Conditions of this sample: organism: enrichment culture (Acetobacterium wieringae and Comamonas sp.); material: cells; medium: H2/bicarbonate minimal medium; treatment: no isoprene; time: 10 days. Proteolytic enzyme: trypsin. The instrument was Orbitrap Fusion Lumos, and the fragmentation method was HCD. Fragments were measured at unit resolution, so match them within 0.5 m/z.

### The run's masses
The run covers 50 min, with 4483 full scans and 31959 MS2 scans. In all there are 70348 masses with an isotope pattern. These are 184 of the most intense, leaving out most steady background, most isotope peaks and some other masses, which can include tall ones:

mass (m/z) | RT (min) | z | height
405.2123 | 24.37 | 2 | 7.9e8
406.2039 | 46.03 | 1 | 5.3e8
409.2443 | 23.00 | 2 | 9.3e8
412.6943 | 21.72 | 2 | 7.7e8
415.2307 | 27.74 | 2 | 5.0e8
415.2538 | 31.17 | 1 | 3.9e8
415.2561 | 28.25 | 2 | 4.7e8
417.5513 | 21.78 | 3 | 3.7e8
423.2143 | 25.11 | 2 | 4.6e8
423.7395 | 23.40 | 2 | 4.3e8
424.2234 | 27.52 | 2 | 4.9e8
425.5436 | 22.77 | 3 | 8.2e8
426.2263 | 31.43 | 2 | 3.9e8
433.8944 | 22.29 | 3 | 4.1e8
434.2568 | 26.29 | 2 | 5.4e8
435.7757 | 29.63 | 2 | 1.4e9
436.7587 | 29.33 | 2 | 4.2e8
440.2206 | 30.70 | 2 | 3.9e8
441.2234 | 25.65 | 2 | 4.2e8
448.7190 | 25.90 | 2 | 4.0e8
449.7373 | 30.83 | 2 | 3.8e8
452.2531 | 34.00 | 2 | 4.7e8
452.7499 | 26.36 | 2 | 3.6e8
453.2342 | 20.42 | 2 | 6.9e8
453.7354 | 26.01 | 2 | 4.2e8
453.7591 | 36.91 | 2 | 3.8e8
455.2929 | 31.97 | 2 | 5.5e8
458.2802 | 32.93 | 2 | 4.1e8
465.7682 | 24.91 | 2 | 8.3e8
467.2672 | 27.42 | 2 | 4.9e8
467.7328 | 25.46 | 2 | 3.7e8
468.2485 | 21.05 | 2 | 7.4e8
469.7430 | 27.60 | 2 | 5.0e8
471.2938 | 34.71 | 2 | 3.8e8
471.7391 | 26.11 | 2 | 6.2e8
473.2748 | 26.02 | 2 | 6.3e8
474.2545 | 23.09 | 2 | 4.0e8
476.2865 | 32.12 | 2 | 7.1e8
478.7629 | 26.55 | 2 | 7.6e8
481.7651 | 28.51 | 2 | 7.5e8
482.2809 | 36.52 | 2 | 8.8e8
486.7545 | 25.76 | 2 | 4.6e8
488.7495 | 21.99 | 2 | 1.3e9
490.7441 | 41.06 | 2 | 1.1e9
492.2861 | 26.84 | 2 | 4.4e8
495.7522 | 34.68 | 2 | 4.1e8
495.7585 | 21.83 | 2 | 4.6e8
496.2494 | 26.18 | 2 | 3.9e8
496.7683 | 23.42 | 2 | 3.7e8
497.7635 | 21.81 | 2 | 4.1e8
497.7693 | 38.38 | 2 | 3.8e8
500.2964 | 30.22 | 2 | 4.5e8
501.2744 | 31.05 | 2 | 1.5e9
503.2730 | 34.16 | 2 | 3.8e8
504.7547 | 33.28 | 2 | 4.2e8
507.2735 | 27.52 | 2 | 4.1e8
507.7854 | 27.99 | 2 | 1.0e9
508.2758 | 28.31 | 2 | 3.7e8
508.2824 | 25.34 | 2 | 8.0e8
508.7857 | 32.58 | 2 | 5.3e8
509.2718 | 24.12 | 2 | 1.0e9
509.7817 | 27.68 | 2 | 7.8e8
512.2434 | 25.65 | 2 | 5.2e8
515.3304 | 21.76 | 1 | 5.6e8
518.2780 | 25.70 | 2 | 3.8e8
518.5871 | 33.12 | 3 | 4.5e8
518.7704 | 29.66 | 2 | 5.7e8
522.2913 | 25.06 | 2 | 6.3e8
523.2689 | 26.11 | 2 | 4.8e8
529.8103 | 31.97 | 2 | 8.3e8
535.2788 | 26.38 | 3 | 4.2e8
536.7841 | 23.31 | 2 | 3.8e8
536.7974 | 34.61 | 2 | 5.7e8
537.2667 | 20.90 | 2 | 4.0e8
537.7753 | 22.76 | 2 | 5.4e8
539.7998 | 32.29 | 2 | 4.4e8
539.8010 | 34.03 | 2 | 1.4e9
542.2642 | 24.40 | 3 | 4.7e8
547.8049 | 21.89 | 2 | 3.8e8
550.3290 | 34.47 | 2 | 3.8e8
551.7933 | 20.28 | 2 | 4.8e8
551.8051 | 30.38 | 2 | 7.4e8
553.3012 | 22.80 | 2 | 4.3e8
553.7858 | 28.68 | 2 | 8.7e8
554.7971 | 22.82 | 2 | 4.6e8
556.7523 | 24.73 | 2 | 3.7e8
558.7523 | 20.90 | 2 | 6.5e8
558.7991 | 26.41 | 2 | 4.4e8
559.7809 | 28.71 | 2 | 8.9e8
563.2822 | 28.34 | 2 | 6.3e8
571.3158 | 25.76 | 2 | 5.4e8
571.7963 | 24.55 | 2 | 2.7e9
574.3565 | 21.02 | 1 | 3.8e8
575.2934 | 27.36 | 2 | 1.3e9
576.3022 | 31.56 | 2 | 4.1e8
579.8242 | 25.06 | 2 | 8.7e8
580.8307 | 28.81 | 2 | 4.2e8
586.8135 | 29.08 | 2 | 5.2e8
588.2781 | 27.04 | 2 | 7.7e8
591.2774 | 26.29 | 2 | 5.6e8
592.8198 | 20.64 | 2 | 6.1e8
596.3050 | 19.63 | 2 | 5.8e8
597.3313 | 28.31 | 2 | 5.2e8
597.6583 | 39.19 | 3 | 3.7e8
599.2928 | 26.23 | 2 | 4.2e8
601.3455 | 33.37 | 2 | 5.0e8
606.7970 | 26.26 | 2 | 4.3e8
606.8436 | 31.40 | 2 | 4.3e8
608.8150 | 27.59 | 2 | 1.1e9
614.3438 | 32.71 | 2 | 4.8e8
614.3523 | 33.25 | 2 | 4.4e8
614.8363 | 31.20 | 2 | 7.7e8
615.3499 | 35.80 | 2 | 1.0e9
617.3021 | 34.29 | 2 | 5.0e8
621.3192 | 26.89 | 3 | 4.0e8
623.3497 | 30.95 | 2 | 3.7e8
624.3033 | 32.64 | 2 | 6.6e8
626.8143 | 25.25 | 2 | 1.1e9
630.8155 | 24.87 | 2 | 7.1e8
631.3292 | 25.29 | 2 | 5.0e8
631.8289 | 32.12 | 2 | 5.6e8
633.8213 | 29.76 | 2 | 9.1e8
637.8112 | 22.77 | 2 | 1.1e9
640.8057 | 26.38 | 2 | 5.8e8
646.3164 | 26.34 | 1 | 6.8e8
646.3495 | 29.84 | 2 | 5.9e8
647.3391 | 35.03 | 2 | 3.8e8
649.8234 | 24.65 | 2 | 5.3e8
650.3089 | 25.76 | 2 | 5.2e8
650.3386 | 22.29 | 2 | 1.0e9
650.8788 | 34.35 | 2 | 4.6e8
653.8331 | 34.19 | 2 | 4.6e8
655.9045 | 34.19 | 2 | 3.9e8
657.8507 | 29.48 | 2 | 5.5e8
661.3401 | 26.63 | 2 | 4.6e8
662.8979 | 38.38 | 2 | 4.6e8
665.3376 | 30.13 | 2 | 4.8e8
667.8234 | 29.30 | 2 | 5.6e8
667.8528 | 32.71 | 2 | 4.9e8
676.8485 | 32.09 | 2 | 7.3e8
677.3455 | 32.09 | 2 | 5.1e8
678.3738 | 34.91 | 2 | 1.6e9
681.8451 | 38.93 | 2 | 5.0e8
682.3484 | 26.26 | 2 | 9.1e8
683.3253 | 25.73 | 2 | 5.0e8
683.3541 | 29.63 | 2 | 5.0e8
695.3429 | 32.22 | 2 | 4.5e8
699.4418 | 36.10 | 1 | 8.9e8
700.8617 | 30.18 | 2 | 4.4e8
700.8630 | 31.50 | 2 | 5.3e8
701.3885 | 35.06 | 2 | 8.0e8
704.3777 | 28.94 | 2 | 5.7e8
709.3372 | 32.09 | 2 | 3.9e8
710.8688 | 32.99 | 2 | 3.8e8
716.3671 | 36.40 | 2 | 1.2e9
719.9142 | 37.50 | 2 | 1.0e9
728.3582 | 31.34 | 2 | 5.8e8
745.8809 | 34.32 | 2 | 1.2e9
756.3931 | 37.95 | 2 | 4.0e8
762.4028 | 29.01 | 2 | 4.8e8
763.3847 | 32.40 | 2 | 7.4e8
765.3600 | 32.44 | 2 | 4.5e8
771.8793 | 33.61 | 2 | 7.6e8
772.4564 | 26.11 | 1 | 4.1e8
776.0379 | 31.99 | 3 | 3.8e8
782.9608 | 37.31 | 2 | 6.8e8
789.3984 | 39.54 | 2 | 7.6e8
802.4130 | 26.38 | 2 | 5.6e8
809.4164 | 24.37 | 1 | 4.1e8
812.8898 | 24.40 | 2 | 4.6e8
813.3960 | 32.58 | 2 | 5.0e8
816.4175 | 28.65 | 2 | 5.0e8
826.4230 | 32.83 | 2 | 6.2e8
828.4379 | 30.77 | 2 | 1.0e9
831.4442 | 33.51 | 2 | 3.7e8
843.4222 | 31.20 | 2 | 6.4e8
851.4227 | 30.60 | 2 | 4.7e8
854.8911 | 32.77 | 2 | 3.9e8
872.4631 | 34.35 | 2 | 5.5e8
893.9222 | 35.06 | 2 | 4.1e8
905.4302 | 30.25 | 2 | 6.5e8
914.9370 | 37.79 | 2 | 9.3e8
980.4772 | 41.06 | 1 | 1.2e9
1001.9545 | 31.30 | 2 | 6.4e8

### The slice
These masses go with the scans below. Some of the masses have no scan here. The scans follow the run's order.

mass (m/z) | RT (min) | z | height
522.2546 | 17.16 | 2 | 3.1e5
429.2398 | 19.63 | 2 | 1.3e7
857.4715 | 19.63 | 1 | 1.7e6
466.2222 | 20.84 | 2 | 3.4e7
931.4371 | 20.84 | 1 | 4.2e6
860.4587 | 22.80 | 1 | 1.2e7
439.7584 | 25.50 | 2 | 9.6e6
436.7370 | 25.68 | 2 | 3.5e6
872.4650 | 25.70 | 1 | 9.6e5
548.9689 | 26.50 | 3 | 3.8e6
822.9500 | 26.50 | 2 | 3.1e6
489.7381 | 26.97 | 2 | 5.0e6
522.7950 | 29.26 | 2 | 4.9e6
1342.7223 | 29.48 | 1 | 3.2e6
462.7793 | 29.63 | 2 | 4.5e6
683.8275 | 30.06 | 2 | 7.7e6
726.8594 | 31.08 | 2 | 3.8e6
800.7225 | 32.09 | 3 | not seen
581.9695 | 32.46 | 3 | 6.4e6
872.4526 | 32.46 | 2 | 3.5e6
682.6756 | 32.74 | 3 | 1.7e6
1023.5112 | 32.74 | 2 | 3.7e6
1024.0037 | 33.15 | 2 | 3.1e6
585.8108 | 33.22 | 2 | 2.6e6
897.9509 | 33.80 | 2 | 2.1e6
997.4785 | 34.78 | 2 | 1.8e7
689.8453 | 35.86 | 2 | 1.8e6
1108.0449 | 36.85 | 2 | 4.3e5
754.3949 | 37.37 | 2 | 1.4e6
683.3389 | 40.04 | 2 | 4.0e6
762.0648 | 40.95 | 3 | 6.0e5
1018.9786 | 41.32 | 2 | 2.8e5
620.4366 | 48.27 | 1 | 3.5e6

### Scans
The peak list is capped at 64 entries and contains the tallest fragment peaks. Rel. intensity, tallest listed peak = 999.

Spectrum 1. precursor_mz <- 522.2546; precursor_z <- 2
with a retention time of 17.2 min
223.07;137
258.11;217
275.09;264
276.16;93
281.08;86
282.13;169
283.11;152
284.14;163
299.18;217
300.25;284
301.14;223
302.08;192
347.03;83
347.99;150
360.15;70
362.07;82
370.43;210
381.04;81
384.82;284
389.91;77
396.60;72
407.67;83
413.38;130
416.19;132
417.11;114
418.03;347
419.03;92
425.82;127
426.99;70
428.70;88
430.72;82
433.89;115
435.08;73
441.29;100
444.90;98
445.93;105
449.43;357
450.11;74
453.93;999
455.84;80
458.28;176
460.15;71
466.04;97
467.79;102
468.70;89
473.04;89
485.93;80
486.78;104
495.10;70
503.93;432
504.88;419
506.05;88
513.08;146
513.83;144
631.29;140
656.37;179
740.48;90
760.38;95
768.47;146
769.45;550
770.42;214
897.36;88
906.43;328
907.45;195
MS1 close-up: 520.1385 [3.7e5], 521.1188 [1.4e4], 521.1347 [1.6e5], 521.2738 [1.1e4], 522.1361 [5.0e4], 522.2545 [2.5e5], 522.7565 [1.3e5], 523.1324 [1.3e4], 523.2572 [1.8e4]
Peak annotations: 275.09 -> b_2 | 360.15 -> a_3 | 413.38 -> y_3 | 449.43 -> b_7++ | 453.93 -> y_7++ | 631.29 -> b_5 | 656.37 -> y_5 | 768.47 -> b_6 | 769.45 -> y_6 | 770.42 -> y_6 iso1 | 897.36 -> b_7 | 906.43 -> y_7 | 907.45 -> y_7 iso1
Leading candidate: HHINEHEK
Estimated confidence: very strong

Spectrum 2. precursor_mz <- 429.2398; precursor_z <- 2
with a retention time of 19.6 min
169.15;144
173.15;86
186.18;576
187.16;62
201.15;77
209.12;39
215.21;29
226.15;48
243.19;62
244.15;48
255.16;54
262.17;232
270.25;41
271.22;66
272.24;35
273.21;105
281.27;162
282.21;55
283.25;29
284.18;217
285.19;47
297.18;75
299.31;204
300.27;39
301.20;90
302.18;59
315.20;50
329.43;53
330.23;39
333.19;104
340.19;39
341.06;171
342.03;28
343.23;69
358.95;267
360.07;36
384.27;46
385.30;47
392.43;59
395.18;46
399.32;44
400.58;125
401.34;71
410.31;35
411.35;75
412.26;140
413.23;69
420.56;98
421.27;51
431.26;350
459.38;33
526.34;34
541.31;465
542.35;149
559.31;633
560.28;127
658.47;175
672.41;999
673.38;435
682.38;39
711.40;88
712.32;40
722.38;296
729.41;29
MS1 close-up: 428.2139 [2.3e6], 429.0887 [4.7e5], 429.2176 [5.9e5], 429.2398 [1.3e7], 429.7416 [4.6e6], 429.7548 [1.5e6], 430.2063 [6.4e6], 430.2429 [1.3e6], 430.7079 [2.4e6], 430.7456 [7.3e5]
Peak annotations: 169.15 -> b_2-NH3 | 186.18 -> b_2 | 262.17 -> y_2 | 271.22 -> a_3 | 281.27 -> b_3-H2O | 299.31 -> b_3 | 315.20 -> y_3-H2O | 333.19 -> y_3 | 410.31 -> b_4-H2O | 411.35 -> b_4-NH3 | 412.26 -> y_4-H2O | 420.56 -> p-H2O++ | 559.31 -> y_5 | 560.28 -> y_5 iso1 | 672.41 -> y_6 | 673.38 -> y_6 iso1 | 711.40 -> b_7 | 712.32 -> b_7 iso1
Leading candidate: GKIEPADK
Estimated confidence: very strong

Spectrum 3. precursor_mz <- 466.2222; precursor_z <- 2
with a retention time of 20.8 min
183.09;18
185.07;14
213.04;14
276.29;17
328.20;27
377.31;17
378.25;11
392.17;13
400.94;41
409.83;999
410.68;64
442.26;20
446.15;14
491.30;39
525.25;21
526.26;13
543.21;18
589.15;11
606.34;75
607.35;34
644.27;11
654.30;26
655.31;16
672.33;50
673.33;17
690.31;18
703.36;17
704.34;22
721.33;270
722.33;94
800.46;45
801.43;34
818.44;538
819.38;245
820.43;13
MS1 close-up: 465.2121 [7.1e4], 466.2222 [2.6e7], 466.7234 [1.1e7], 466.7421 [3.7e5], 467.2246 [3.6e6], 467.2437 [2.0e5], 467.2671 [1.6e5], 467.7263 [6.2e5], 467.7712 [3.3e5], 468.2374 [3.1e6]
Peak annotations: 377.31 -> y_3 | 409.83 -> y_7++ | 491.30 -> y_4 | 606.34 -> y_5 | 607.35 -> y_5 iso1 | 704.34 -> y_6-NH3 | 721.33 -> y_6 | 722.33 -> y_6 iso1 | 800.46 -> y_7-H2O | 818.44 -> y_7 | 819.38 -> y_7 iso1
Leading candidate: IPDDNTEK
Estimated confidence: very strong

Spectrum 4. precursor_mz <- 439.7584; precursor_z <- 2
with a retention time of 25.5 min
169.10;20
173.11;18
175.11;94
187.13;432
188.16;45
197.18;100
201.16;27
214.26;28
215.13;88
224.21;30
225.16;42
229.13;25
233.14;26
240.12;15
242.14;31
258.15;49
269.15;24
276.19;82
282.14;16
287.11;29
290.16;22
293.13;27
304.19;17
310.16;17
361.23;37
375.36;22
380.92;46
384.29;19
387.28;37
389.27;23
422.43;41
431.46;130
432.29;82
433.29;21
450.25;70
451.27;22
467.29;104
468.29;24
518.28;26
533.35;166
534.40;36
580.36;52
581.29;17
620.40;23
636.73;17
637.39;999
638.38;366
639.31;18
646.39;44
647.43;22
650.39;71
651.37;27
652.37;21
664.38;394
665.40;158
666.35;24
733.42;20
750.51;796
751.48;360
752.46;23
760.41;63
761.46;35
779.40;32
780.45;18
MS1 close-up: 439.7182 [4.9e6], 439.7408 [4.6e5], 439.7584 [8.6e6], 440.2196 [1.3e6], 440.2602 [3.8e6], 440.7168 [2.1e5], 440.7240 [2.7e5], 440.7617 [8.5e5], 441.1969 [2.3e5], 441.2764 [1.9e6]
Peak annotations: 175.11 -> y_1 | 214.26 -> a_2 | 224.21 -> b_2-H2O | 225.16 -> b_2-NH3 | 304.19 -> y_2 | 450.25 -> y_3-NH3 | 451.27 -> y_3-NH3 iso1 | 467.29 -> y_3 | 468.29 -> y_3 iso1 | 580.36 -> y_4 | 581.29 -> y_4 iso1 | 620.40 -> y_5-NH3 | 637.39 -> y_5 | 638.38 -> y_5 iso1 | 750.51 -> y_6 | 751.48 -> y_6 iso1
Leading candidate: KLGIYER
Estimated confidence: strong

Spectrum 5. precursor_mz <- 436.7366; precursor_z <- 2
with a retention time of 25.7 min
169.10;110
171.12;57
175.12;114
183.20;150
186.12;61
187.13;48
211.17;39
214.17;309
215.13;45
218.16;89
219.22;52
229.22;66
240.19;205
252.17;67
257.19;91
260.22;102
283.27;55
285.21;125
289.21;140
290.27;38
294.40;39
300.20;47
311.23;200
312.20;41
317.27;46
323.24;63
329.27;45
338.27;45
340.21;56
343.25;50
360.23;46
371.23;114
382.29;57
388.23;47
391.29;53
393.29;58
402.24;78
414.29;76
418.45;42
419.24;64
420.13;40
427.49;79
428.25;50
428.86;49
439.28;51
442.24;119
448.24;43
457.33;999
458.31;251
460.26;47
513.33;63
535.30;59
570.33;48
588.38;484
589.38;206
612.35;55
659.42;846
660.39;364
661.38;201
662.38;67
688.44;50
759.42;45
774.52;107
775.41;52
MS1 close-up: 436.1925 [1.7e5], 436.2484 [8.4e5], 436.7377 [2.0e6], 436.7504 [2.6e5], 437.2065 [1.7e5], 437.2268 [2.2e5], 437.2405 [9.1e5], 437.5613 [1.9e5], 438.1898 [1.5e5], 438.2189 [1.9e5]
Peak annotations: 186.12 -> a_3 | 214.17 -> b_3 | 218.16 -> y_2 | 257.19 -> a_4 | 285.21 -> b_4 | 289.21 -> y_3 | 343.25 -> y_4-NH3 | 360.23 -> y_4 | 388.23 -> a_5 | 457.33 -> y_5 | 458.31 -> y_5 iso1 | 513.33 -> b_6 | 588.38 -> y_6 | 589.38 -> y_6 iso1 | 659.42 -> y_7 | 660.39 -> y_7 iso1
Leading candidate: GGVAMPAAAK
Estimated confidence: very strong

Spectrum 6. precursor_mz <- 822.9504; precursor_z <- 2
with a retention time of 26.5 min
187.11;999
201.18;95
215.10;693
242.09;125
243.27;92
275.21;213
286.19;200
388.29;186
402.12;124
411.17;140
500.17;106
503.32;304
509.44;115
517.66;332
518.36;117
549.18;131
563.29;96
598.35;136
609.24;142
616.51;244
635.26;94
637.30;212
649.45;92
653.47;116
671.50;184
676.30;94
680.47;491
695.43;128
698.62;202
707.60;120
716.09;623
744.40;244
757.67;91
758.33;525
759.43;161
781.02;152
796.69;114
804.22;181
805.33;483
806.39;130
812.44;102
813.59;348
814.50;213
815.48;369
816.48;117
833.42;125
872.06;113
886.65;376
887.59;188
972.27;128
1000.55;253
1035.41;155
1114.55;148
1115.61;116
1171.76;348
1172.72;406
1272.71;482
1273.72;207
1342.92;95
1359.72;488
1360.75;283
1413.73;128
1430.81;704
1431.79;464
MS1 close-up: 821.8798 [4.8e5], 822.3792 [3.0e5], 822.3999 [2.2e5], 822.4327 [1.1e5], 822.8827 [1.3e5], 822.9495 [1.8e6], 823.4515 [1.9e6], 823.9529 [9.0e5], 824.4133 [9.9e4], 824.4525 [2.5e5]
Peak annotations: 187.11 -> a_2 | 215.10 -> b_2 | 275.21 -> y_2 | 286.19 -> b_3 | 388.29 -> y_3 | 503.32 -> y_4 | 598.35 -> y_5-H2O | 616.51 -> y_5 | 671.50 -> y_13-H2O++ | 680.47 -> y_13++ | 716.09 -> y_14++ | 744.40 -> y_6 | 812.44 -> b_9-H2O | 813.59 -> p-H2O++ | 815.48 -> y_7 | 816.48 -> y_7 iso1 | 886.65 -> y_8 | 887.59 -> y_8 iso1 | 1000.55 -> y_9 | 1114.55 -> y_10 | 1115.61 -> y_10 iso1 | 1171.76 -> y_11 | 1272.71 -> y_12 | 1273.72 -> y_12 iso1 | 1359.72 -> y_13 | 1360.75 -> y_13 iso1 | 1413.73 -> y_14-NH3 | 1430.81 -> y_14 | 1431.79 -> y_14 iso1
Leading candidate: TIASTGNNAAQLDIKK
Estimated confidence: very strong

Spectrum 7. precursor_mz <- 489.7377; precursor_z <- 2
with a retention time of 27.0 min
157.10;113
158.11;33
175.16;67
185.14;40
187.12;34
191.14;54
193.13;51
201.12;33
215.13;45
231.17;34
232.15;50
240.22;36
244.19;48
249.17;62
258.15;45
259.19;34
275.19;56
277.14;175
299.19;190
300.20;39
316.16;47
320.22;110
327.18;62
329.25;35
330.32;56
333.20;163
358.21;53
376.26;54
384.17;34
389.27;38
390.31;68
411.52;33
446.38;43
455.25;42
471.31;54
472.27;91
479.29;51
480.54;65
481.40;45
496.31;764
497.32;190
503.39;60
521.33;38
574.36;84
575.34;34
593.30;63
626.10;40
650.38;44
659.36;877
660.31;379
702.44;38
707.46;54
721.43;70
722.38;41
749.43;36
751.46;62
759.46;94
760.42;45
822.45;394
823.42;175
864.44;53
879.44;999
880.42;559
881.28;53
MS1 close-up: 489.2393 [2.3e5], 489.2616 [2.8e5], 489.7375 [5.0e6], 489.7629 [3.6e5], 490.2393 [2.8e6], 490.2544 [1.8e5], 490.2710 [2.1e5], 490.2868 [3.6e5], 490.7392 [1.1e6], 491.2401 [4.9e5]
Peak annotations: 157.10 -> b_2 | 175.16 -> y_1 | 215.13 -> y_2-NH3 | 232.15 -> y_2 | 316.16 -> y_3-NH3 | 320.22 -> b_3 | 333.20 -> y_3 | 455.25 -> a_4 | 479.29 -> y_4-NH3 | 496.31 -> y_4 | 497.32 -> y_4 iso1 | 659.36 -> y_5 | 660.31 -> y_5 iso1 | 822.45 -> y_6 | 823.42 -> y_6 iso1 | 879.44 -> y_7 | 880.42 -> y_7 iso1
Leading candidate: VGYYYTGR
Estimated confidence: very strong

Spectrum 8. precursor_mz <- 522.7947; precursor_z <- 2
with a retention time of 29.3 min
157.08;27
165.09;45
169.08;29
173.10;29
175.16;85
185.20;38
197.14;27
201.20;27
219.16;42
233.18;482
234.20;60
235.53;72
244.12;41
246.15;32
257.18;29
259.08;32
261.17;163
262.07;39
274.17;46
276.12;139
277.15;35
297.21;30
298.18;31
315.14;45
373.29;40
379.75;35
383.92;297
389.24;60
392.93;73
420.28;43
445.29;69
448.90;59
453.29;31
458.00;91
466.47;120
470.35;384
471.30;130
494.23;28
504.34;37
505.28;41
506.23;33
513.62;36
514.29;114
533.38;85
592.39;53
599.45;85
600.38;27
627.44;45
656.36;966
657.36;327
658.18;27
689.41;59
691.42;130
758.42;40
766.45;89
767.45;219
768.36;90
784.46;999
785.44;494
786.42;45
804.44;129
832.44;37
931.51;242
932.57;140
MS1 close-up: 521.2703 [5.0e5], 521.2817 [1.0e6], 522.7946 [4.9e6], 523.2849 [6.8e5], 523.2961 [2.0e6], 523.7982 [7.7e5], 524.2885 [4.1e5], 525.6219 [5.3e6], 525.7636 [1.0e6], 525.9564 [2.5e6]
Peak annotations: 157.08 -> y_1-H2O | 175.16 -> y_1 | 233.18 -> a_2 | 257.18 -> y_2-NH3 | 261.17 -> b_2 | 274.17 -> y_2 | 373.29 -> y_3 | 383.92 -> y_7-H2O++ | 389.24 -> b_3 | 453.29 -> y_4-NH3 | 466.47 -> y_8++ | 470.35 -> y_4 | 471.30 -> y_4 iso1 | 599.45 -> y_5 | 600.38 -> y_5 iso1 | 656.36 -> y_6 | 657.36 -> y_6 iso1 | 766.45 -> y_7-H2O | 767.45 -> y_7-NH3 | 768.36 -> y_7-NH3 iso1 | 784.46 -> y_7 | 785.44 -> y_7 iso1 | 931.51 -> y_8 | 932.57 -> y_8 iso1
Leading candidate: IFQGEPVVR
Estimated confidence: very strong

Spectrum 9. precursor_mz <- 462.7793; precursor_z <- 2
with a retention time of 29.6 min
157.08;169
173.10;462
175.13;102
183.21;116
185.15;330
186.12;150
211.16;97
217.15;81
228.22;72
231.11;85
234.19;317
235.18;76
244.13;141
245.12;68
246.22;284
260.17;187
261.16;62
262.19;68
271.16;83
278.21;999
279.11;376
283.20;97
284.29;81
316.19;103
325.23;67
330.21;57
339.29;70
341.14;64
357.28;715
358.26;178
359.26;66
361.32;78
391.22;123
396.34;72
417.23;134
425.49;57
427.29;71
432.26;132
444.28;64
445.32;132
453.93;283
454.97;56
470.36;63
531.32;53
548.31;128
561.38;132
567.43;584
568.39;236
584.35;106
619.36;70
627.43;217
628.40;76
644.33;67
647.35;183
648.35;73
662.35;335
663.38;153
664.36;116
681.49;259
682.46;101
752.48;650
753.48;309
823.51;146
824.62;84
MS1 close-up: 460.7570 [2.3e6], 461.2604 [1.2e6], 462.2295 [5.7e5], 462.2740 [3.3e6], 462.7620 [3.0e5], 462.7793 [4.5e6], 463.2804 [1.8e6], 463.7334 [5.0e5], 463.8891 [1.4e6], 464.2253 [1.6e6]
Peak annotations: 173.10 -> b_2 | 244.13 -> b_3 | 260.17 -> y_2 | 330.21 -> a_4 | 339.29 -> y_3-H2O | 341.14 -> b_4-NH3 | 357.28 -> y_3 | 427.29 -> a_5 | 453.93 -> p-H2O++ | 470.36 -> y_4 | 567.43 -> y_5 | 647.35 -> b_7-H2O | 681.49 -> y_6 | 682.46 -> y_6 iso1 | 752.48 -> y_7 | 753.48 -> y_7 iso1 | 823.51 -> y_8 | 824.62 -> y_8 iso1
Leading candidate: TAANPLPIK
Estimated confidence: very strong

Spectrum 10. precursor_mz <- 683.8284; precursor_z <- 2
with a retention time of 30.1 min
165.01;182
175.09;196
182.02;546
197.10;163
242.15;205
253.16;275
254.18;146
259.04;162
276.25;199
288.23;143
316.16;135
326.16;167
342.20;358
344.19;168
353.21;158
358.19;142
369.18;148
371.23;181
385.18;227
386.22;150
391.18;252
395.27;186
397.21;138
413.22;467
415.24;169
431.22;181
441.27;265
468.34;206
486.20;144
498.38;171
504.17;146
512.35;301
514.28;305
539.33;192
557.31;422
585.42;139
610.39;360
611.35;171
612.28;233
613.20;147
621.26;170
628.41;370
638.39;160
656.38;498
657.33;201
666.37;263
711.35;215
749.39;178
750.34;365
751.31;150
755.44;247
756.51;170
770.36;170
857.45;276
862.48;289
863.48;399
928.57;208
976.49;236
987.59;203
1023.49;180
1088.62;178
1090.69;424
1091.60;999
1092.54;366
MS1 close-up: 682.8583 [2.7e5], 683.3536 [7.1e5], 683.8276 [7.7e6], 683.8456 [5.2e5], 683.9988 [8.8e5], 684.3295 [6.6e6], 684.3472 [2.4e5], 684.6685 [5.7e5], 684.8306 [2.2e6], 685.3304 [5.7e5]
Peak annotations: 182.02 -> y_1 | 242.15 -> b_3 | 253.16 -> y_2 | 353.21 -> b_4-H2O | 371.23 -> b_4 | 468.34 -> y_5 | 539.33 -> b_6-H2O | 557.31 -> b_6 | 612.28 -> y_7 | 638.39 -> b_7-H2O | 656.38 -> b_7 | 657.33 -> b_7 iso1 | 711.35 -> y_8 | 755.44 -> b_8
Leading candidate: AAVEEGVVSGGGTAY
Estimated confidence: very strong

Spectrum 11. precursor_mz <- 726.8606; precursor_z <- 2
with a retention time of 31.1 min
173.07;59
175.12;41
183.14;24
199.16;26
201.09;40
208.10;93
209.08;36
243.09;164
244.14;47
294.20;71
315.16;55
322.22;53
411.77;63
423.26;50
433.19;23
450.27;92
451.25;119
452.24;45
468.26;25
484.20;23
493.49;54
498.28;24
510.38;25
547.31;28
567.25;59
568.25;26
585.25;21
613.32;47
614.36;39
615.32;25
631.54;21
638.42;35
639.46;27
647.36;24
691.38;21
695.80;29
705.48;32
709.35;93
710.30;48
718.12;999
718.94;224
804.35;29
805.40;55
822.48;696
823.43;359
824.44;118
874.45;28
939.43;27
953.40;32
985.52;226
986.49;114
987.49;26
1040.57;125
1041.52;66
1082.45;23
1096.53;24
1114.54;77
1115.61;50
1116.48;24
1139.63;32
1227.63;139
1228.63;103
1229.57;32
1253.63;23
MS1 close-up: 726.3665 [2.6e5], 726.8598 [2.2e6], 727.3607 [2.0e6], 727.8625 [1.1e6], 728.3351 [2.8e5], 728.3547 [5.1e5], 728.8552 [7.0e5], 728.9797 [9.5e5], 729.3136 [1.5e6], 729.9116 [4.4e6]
Peak annotations: 175.12 -> y_1 | 208.10 -> b_2-H2O | 411.77 -> y_8++ | 423.26 -> y_3 | 450.27 -> b_4-H2O | 451.25 -> b_4-NH3 | 452.24 -> b_4-NH3 iso1 | 468.26 -> b_4 | 510.38 -> y_4 | 567.25 -> y_5 | 568.25 -> y_5 iso1 | 613.32 -> b_5-H2O | 638.42 -> y_6 | 718.12 -> p-H2O++ | 804.35 -> y_8-H2O | 805.40 -> y_8-NH3 | 822.48 -> y_8 | 823.43 -> y_8 iso1 | 985.52 -> y_9 | 986.49 -> y_9 iso1 | 1096.53 -> y_10-H2O | 1227.63 -> y_11 | 1228.63 -> y_11 iso1
Leading candidate: QPLEYPSAGSTFR
Estimated confidence: very strong

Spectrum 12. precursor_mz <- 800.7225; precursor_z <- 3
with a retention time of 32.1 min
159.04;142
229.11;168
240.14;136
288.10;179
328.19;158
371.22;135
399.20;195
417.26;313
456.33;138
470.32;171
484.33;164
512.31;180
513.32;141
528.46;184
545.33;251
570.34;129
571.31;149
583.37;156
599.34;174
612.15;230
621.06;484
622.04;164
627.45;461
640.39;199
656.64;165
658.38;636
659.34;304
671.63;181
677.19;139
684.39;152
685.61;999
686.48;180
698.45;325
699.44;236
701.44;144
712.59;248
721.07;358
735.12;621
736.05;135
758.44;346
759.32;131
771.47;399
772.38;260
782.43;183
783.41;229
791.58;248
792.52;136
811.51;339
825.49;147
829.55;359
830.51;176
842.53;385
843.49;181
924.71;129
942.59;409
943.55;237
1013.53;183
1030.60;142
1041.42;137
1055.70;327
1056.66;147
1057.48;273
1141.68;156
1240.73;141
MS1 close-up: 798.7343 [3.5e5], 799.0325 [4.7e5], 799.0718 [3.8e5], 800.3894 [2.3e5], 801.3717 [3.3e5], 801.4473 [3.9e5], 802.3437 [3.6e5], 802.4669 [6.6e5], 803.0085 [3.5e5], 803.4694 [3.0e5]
Peak annotations: -
Leading candidate: none found

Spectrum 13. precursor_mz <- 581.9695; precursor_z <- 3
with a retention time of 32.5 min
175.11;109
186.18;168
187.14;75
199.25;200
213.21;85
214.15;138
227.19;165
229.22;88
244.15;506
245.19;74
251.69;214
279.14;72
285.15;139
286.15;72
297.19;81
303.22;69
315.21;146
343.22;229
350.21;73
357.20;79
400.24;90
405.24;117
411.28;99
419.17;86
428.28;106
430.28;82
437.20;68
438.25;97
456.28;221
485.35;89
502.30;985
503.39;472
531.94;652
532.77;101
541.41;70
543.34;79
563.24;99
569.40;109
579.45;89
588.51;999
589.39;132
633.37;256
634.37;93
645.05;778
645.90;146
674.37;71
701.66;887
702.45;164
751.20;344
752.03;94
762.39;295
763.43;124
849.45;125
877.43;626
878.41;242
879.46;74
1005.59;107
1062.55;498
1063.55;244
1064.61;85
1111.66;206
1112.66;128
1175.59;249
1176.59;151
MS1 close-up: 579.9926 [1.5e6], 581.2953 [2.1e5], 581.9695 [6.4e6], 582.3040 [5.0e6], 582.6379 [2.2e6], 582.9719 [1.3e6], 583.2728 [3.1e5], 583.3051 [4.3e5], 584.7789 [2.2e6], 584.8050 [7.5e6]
Peak annotations: 175.11 -> y_1 | 244.15 -> b_3 | 251.69 -> y_4++ | 315.21 -> a_4 | 343.22 -> b_4 | 405.24 -> y_3 | 428.28 -> a_5 | 438.25 -> b_5-H2O | 456.28 -> b_5 | 502.30 -> y_4 | 531.94 -> y_9++ | 541.41 -> a_6 | 563.24 -> y_15+++ | 569.40 -> b_6 | 579.45 -> y_10-H2O++ | 588.51 -> y_10++ | 633.37 -> y_5 | 634.37 -> y_5 iso1 | 645.05 -> y_11++ | 701.66 -> y_12++ | 751.20 -> y_13++ | 762.39 -> y_6 | 763.43 -> y_6 iso1 | 877.43 -> y_7 | 878.41 -> y_7 iso1 | 1005.59 -> y_8 | 1062.55 -> y_9 | 1063.55 -> y_9 iso1 | 1111.66 -> b_11 | 1112.66 -> b_11 iso1 | 1175.59 -> y_10 | 1176.59 -> y_10 iso1
Leading candidate: GGEVLILGKDEMPTER
Estimated confidence: very strong

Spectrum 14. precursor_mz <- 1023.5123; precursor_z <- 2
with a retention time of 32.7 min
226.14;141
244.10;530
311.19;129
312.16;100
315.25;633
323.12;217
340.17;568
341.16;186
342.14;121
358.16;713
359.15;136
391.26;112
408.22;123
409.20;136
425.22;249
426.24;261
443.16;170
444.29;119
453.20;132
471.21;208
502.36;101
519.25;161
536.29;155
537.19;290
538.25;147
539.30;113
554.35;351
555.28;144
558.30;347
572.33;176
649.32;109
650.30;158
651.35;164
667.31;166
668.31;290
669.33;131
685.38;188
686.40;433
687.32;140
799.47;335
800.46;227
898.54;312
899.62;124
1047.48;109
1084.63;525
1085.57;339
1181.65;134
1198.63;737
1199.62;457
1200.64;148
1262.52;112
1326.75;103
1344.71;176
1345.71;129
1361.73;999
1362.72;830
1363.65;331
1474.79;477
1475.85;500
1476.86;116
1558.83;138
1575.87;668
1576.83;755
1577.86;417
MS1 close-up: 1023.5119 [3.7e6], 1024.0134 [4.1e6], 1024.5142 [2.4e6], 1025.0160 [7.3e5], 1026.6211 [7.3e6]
Peak annotations: 226.14 -> b_2-H2O | 244.10 -> b_2 | 315.25 -> y_3 | 340.17 -> b_3-H2O | 358.16 -> b_3 | 359.15 -> b_3 iso1 | 426.24 -> y_4-H2O | 444.29 -> y_4 | 453.20 -> b_4-H2O | 471.21 -> b_4 | 554.35 -> b_5-H2O | 558.30 -> y_5 | 572.33 -> b_5 | 667.31 -> b_6-H2O | 668.31 -> b_6-NH3 or y_6-H2O | 685.38 -> b_6 | 686.40 -> y_6 | 687.32 -> y_6 iso1 | 799.47 -> y_7 | 898.54 -> y_8 | 899.62 -> y_8 iso1 | 1084.63 -> y_10 | 1085.57 -> y_10 iso1 | 1181.65 -> y_11-NH3 | 1198.63 -> y_11 | 1199.62 -> y_11 iso1 | 1344.71 -> y_12-NH3 | 1345.71 -> y_12-NH3 iso1 | 1361.73 -> y_12 | 1362.72 -> y_12 iso1 | 1474.79 -> y_13 | 1475.85 -> y_13 iso1 | 1558.83 -> y_14-NH3 | 1575.87 -> y_14 | 1576.83 -> y_14 iso1
Leading candidate: ENNITLYNGEVLQNEPAK
Estimated confidence: very strong

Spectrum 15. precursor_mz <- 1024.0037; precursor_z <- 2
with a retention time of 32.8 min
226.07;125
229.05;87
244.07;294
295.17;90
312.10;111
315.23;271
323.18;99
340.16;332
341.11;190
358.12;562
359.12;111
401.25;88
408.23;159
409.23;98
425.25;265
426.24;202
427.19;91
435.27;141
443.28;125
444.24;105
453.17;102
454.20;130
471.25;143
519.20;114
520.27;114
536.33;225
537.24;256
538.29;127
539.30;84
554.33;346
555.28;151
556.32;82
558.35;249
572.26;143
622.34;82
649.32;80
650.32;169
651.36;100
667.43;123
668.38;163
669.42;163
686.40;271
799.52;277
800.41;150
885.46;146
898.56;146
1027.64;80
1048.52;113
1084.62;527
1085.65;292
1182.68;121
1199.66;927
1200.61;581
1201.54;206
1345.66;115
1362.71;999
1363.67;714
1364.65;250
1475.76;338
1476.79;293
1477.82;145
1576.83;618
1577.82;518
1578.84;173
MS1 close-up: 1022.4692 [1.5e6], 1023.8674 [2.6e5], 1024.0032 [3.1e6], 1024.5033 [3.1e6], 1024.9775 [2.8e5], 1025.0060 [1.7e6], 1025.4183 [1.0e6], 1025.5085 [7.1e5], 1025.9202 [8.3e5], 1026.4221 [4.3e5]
Compared with scan 14, the neutral mass is about 0.98 Da heavier. Recurring here: scan 14's b_4, b_5, y_3, y_5, y_6, y_7, y_8 and y_10.
Peak annotations: 226.07 -> b_2-H2O | 244.07 -> b_2 | 315.23 -> y_3 | 340.16 -> b_3-H2O | 358.12 -> b_3 | 359.12 -> b_3 iso1 | 443.28 -> a_4 | 453.17 -> b_4-H2O | 454.20 -> b_4-NH3 | 471.25 -> b_4 | 554.33 -> b_5-H2O | 558.35 -> y_5 | 572.26 -> b_5 | 667.43 -> b_6-H2O | 668.38 -> b_6-NH3 or y_6-H2O | 686.40 -> y_6 | 799.52 -> y_7 | 800.41 -> y_7 iso1 | 898.56 -> y_8 | 1027.64 -> y_9 | 1084.62 -> y_10 | 1085.65 -> y_10 iso1 | 1199.66 -> y_11 | 1200.61 -> y_11 iso1 | 1345.66 -> y_12-NH3 | 1362.71 -> y_12 | 1363.67 -> y_12 iso1 | 1475.76 -> y_13 | 1476.79 -> y_13 iso1 | 1576.83 -> y_14 | 1577.82 -> y_14 iso1
Leading candidate: ENNITLYN(deam)GEVLQNEPAK
Estimated confidence: strong

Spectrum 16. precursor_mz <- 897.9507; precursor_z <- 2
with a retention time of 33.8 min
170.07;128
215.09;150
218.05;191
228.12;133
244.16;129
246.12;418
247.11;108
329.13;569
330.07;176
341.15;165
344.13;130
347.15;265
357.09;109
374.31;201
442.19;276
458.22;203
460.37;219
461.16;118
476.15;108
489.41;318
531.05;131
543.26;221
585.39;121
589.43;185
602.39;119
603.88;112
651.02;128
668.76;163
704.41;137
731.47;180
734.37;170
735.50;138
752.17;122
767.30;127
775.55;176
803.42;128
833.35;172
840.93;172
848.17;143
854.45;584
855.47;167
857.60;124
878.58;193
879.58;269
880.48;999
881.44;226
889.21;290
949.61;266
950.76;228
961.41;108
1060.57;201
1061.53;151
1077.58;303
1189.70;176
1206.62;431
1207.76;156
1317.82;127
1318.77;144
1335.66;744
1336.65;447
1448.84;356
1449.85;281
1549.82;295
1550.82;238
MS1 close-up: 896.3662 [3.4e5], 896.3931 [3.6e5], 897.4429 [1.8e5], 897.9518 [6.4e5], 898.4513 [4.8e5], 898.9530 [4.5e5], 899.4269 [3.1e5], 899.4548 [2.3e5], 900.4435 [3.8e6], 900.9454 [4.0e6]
Peak annotations: 218.05 -> a_2 | 228.12 -> b_2-H2O | 246.12 -> b_2 or y_2 | 329.13 -> b_3-H2O | 347.15 -> b_3 | 374.31 -> y_3 | 442.19 -> b_4-H2O | 460.37 -> b_4 | 489.41 -> y_4 | 585.39 -> y_5-NH3 | 589.43 -> b_5 | 602.39 -> y_5 | 603.88 -> y_10++ | 731.47 -> y_6 | 775.55 -> y_13++ or b_13++ | 840.93 -> y_14++ | 878.58 -> y_7 | 889.21 -> p-H2O++ | 949.61 -> y_8 | 1060.57 -> y_9-NH3 | 1061.53 -> y_9-NH3 iso1 | 1077.58 -> y_9 | 1206.62 -> y_10 | 1207.76 -> y_10 iso1 | 1335.66 -> y_11 | 1336.65 -> y_11 iso1 | 1448.84 -> y_12 | 1449.85 -> y_12 iso1 | 1549.82 -> y_13 | 1550.82 -> y_13 iso1
Leading candidate: NMTIEEQAFEIDKVK
Estimated confidence: very strong

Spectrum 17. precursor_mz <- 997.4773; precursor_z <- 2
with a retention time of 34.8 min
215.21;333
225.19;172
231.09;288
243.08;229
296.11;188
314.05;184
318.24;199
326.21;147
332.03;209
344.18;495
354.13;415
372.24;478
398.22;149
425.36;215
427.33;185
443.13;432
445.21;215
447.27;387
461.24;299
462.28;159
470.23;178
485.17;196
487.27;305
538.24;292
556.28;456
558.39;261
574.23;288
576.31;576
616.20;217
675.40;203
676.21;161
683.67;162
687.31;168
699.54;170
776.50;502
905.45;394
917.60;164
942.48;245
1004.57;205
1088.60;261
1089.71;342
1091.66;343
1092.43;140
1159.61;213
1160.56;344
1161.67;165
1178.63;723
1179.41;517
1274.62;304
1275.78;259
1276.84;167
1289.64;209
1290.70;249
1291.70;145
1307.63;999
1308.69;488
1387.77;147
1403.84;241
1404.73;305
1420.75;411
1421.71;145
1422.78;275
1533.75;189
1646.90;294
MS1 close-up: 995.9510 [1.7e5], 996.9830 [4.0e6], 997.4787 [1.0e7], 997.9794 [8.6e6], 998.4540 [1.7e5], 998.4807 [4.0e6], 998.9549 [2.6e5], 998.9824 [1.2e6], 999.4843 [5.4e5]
Peak annotations: 231.09 -> b_2 | 314.05 -> b_3-H2O | 318.24 -> y_3 | 443.13 -> b_4-H2O | 447.27 -> y_4 | 461.24 -> b_4 | 556.28 -> b_5-H2O | 558.39 -> y_5-H2O | 574.23 -> b_5 | 576.31 -> y_5 | 675.40 -> y_6 | 687.31 -> b_6 | 776.50 -> y_7 | 905.45 -> y_8 | 1004.57 -> y_9 | 1089.71 -> b_10 | 1091.66 -> y_10 | 1178.63 -> y_11 | 1289.64 -> y_12-H2O | 1290.70 -> y_12-NH3 | 1291.70 -> y_12-NH3 iso1 | 1307.63 -> y_12 | 1308.69 -> y_12 iso1 | 1420.75 -> y_13 | 1421.71 -> y_13 iso1 | 1533.75 -> y_14
Leading candidate: ETTELIESSVETVEEGNK
Estimated confidence: very strong

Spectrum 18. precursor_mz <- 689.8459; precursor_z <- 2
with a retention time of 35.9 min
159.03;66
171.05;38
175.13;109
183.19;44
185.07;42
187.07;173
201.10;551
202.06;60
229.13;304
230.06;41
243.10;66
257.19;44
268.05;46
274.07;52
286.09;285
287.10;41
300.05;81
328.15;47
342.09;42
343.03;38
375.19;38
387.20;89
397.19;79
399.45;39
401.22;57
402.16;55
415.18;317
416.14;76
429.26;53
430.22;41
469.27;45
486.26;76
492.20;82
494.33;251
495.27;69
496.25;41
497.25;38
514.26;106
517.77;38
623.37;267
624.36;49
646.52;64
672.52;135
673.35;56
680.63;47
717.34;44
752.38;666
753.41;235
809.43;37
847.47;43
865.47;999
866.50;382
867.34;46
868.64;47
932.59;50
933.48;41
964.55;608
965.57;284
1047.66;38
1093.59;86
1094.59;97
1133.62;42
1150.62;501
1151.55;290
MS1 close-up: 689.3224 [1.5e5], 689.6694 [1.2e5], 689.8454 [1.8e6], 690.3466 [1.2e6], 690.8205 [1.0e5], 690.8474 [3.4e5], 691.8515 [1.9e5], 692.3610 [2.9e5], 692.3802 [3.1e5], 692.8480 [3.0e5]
Peak annotations: 175.13 -> y_1 | 201.10 -> a_2 | 229.13 -> b_2 | 257.19 -> y_2-NH3 | 274.07 -> y_2 | 286.09 -> b_3 | 387.20 -> a_4 | 397.19 -> b_4-H2O | 415.18 -> b_4 | 416.14 -> b_4 iso1 | 486.26 -> a_5 | 494.33 -> y_4 | 495.27 -> y_4 iso1 | 514.26 -> b_5 | 623.37 -> y_5 | 624.36 -> y_5 iso1 | 752.38 -> y_6 | 753.41 -> y_6 iso1 | 847.47 -> y_7-H2O | 865.47 -> y_7 | 866.50 -> y_7 iso1 | 964.55 -> y_8 | 965.57 -> y_8 iso1 | 1093.59 -> y_9 | 1133.62 -> y_10-NH3 | 1150.62 -> y_10 | 1151.55 -> y_10 iso1
Leading candidate: DLGEVIEEGYVR
Estimated confidence: very strong

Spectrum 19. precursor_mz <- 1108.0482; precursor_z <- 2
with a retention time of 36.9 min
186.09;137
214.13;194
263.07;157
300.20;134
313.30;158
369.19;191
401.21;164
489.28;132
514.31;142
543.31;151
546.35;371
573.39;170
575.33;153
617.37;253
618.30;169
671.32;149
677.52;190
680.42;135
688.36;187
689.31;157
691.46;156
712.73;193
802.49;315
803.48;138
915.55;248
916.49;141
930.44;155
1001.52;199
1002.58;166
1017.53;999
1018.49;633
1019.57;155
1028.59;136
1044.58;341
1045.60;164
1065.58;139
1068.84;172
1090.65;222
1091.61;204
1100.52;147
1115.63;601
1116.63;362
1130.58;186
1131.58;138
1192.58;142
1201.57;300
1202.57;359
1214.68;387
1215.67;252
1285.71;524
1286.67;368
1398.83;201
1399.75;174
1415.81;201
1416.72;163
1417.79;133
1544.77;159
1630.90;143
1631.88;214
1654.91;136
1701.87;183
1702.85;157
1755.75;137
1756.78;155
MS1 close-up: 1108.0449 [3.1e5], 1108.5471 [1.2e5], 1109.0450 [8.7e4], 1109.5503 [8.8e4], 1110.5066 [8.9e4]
Peak annotations: 186.09 -> y_2-H2O | 214.13 -> b_3-H2O | 489.28 -> y_5 | 543.31 -> b_6-H2O | 546.35 -> y_6 | 617.37 -> y_7 | 618.30 -> b_7 | 671.32 -> b_8-H2O | 688.36 -> y_8 | 689.31 -> b_8 | 802.49 -> y_9 | 803.48 -> y_9 iso1 | 915.55 -> y_10 | 916.49 -> y_10 iso1 | 930.44 -> b_10 | 1001.52 -> b_11 | 1044.58 -> y_11 | 1045.60 -> y_11 iso1 | 1100.52 -> b_12 | 1115.63 -> y_12 | 1116.63 -> y_12 iso1 | 1214.68 -> y_13 | 1215.67 -> y_13 iso1 | 1285.71 -> y_14 | 1286.67 -> y_14 iso1 | 1398.83 -> y_15 | 1399.75 -> y_15 iso1 | 1654.91 -> y_18
Leading candidate: GSSAEEGAQLAVAEINAAGGIDGK
Estimated confidence: very strong

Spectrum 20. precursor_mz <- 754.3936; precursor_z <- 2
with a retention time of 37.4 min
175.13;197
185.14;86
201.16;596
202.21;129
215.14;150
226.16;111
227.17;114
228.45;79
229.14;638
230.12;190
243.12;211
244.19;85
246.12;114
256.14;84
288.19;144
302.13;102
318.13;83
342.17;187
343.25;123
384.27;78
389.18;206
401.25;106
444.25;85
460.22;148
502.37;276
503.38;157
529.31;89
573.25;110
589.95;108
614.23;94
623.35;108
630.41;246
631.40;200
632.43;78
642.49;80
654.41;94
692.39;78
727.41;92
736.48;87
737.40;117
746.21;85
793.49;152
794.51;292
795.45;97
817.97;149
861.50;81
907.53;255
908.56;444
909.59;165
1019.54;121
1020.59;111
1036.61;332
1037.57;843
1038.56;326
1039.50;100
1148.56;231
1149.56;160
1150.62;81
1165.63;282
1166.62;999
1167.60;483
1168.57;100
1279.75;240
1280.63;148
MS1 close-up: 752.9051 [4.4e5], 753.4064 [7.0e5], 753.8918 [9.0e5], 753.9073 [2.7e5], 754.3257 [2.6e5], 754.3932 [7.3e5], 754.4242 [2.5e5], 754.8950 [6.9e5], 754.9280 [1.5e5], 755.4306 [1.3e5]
Peak annotations: 175.13 -> y_1 | 201.16 -> a_2 | 229.14 -> b_2 | 288.19 -> y_2 | 342.17 -> b_3 | 384.27 -> y_3-NH3 | 401.25 -> y_3 | 502.37 -> y_4 | 630.41 -> y_5 | 793.49 -> y_6 | 907.53 -> y_7 | 1019.54 -> y_8-NH3 | 1036.61 -> y_8 | 1148.56 -> y_9-NH3 | 1149.56 -> y_9-NH3 iso1 | 1165.63 -> y_9
Leading candidate: DLLEENYQTLIR selected as M+1
Estimated confidence: weak
Alternatives: DLLEEN(deam)YQTLIR, very weak; DLLEENYQ(deam)TLIR, very weak
The 1 Da shift has two readings: isotope or deamidation.

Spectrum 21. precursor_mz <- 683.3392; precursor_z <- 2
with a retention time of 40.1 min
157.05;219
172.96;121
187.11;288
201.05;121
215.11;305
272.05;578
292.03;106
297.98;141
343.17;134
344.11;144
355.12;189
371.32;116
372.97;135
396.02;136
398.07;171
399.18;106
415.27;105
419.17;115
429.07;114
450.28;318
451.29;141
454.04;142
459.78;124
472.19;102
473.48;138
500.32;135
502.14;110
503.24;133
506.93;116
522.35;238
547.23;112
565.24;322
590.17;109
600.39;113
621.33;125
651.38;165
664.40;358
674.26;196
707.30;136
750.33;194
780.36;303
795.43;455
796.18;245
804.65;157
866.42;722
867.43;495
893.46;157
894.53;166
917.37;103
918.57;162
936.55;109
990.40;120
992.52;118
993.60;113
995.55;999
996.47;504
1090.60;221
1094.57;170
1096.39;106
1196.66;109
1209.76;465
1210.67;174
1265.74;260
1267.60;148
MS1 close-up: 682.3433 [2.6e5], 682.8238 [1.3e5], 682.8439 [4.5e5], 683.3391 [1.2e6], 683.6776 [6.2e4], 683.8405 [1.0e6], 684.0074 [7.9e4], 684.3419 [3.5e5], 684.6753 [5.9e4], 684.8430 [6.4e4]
Peak annotations: 157.05 -> b_2 | 272.05 -> b_3 | 343.17 -> a_4 | 371.32 -> b_4 | 450.28 -> y_4 | 472.19 -> a_5 | 500.32 -> b_5 | 565.24 -> y_5 | 664.40 -> y_6 | 674.26 -> p-H2O++ | 795.43 -> y_7 | 866.42 -> y_8 | 867.43 -> y_8 iso1 | 995.55 -> y_9 | 996.47 -> y_9 iso1 | 1094.57 -> y_10 | 1209.76 -> y_11 | 1210.67 -> y_11 iso1
Leading candidate: GVDVEAMVDGFVK
Estimated confidence: very strong

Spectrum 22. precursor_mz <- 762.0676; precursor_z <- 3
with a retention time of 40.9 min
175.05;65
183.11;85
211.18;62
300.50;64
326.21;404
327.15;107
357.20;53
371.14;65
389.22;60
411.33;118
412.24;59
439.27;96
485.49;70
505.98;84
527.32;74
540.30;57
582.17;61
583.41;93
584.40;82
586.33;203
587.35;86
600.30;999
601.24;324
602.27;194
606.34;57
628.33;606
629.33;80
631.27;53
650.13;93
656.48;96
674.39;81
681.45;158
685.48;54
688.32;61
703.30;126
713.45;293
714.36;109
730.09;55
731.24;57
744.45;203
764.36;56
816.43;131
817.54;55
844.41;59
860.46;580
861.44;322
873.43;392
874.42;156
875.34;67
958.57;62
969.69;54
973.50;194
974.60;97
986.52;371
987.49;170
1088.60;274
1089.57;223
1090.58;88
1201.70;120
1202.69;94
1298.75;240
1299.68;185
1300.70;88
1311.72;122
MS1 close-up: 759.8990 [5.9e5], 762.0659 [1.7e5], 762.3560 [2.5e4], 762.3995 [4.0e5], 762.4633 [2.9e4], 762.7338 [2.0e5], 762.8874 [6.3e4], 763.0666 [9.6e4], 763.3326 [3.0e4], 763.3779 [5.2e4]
Peak annotations: 175.05 -> y_1 | 600.30 -> y_5 or b_6 | 650.13 -> y_11++ | 656.48 -> b_13++ | 713.45 -> y_6 | 714.36 -> y_6 iso1 | 860.46 -> y_7 | 861.44 -> y_7 iso1 | 873.43 -> b_9 | 874.42 -> b_9 iso1 | 973.50 -> y_8 | 974.60 -> y_8 iso1 | 986.52 -> b_10 | 987.49 -> b_10 iso1 | 1088.60 -> y_9 | 1089.57 -> y_9 iso1 | 1201.70 -> y_10 | 1202.69 -> y_10 iso1 | 1298.75 -> y_11 | 1299.68 -> y_11 iso1 | 1311.72 -> b_13
Leading candidate: GIKDADSADIPLDIFLPQAER
Estimated confidence: very strong

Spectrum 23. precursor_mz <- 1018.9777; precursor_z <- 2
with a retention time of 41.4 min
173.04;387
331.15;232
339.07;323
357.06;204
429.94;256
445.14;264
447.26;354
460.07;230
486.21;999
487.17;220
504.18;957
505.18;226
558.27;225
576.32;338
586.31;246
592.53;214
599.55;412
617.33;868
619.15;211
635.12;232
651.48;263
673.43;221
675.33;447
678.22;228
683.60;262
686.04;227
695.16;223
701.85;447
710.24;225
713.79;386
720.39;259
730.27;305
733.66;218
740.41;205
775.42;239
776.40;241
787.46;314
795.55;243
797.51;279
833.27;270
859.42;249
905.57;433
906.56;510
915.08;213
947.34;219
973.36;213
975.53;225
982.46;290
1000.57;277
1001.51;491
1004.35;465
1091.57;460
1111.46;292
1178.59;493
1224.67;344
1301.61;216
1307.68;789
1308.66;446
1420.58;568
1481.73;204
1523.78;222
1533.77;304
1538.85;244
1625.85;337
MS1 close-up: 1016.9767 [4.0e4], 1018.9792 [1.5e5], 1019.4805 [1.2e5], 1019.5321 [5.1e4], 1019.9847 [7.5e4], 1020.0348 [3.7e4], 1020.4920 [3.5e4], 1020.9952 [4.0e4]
Compared with scan 17, this peptide measures about 43.00 Da heavier. The peaks in common include scan 17's y_7, y_8, y_9, y_10, y_11, y_12, y_13 and y_14. Moved by the same mass: that scan's b_4 to 504.18, b_5 to 617.33, b_6 to 730.27.
Peak annotations: 173.04 -> b_1 | 447.26 -> y_4 | 486.21 -> b_4-H2O | 487.17 -> b_4-H2O iso1 | 504.18 -> b_4 | 505.18 -> b_4 iso1 | 558.27 -> y_5-H2O | 576.32 -> y_5 | 617.33 -> b_5 | 675.33 -> y_6 | 730.27 -> b_6 | 776.40 -> y_7 | 859.42 -> b_7 | 905.57 -> y_8 | 1004.35 -> y_9 | 1091.57 -> y_10 | 1178.59 -> y_11 | 1307.68 -> y_12 | 1308.66 -> y_12 iso1 | 1420.58 -> y_13 | 1533.77 -> y_14
Leading candidate: (carb)-ETTELIESSVETVEEGNK
Estimated confidence: strong

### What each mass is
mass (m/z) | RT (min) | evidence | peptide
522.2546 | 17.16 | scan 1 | HHINEHEK
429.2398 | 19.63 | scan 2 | GKIEPADK
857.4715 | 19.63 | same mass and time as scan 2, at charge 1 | GKIEPADK
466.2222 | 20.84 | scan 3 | IPDDNTEK
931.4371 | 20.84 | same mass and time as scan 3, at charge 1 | IPDDNTEK
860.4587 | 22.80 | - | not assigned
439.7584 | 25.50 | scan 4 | KLGIYER
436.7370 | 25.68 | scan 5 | GGVAMPAAAK
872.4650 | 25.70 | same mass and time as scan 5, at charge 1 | GGVAMPAAAK
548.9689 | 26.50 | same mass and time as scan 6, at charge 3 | TIASTGNNAAQLDIKK
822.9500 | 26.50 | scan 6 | TIASTGNNAAQLDIKK
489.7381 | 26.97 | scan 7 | VGYYYTGR
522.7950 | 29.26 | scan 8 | IFQGEPVVR
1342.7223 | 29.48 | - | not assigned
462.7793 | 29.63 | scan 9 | TAANPLPIK
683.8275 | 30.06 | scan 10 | AAVEEGVVSGGGTAY
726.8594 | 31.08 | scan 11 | QPLEYPSAGSTFR
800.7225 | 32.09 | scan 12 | not assigned
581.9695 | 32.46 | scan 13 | GGEVLILGKDEMPTER
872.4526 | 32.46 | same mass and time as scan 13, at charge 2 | GGEVLILGKDEMPTER
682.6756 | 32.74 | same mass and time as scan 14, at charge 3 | ENNITLYNGEVLQNEPAK
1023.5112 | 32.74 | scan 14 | ENNITLYNGEVLQNEPAK
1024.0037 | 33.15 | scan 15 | ENNITLYN(deam)GEVLQNEPAK
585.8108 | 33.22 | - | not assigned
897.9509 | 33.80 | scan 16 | NMTIEEQAFEIDKVK
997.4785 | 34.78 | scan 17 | ETTELIESSVETVEEGNK
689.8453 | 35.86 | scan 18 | DLGEVIEEGYVR
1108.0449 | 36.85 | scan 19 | GSSAEEGAQLAVAEINAAGGIDGK
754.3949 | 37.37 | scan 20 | DLLEENYQTLIR selected as M+1 (uncertain)
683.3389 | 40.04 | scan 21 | GVDVEAMVDGFVK
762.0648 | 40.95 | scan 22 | GIKDADSADIPLDIFLPQAER
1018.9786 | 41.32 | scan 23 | (carb)-ETTELIESSVETVEEGNK
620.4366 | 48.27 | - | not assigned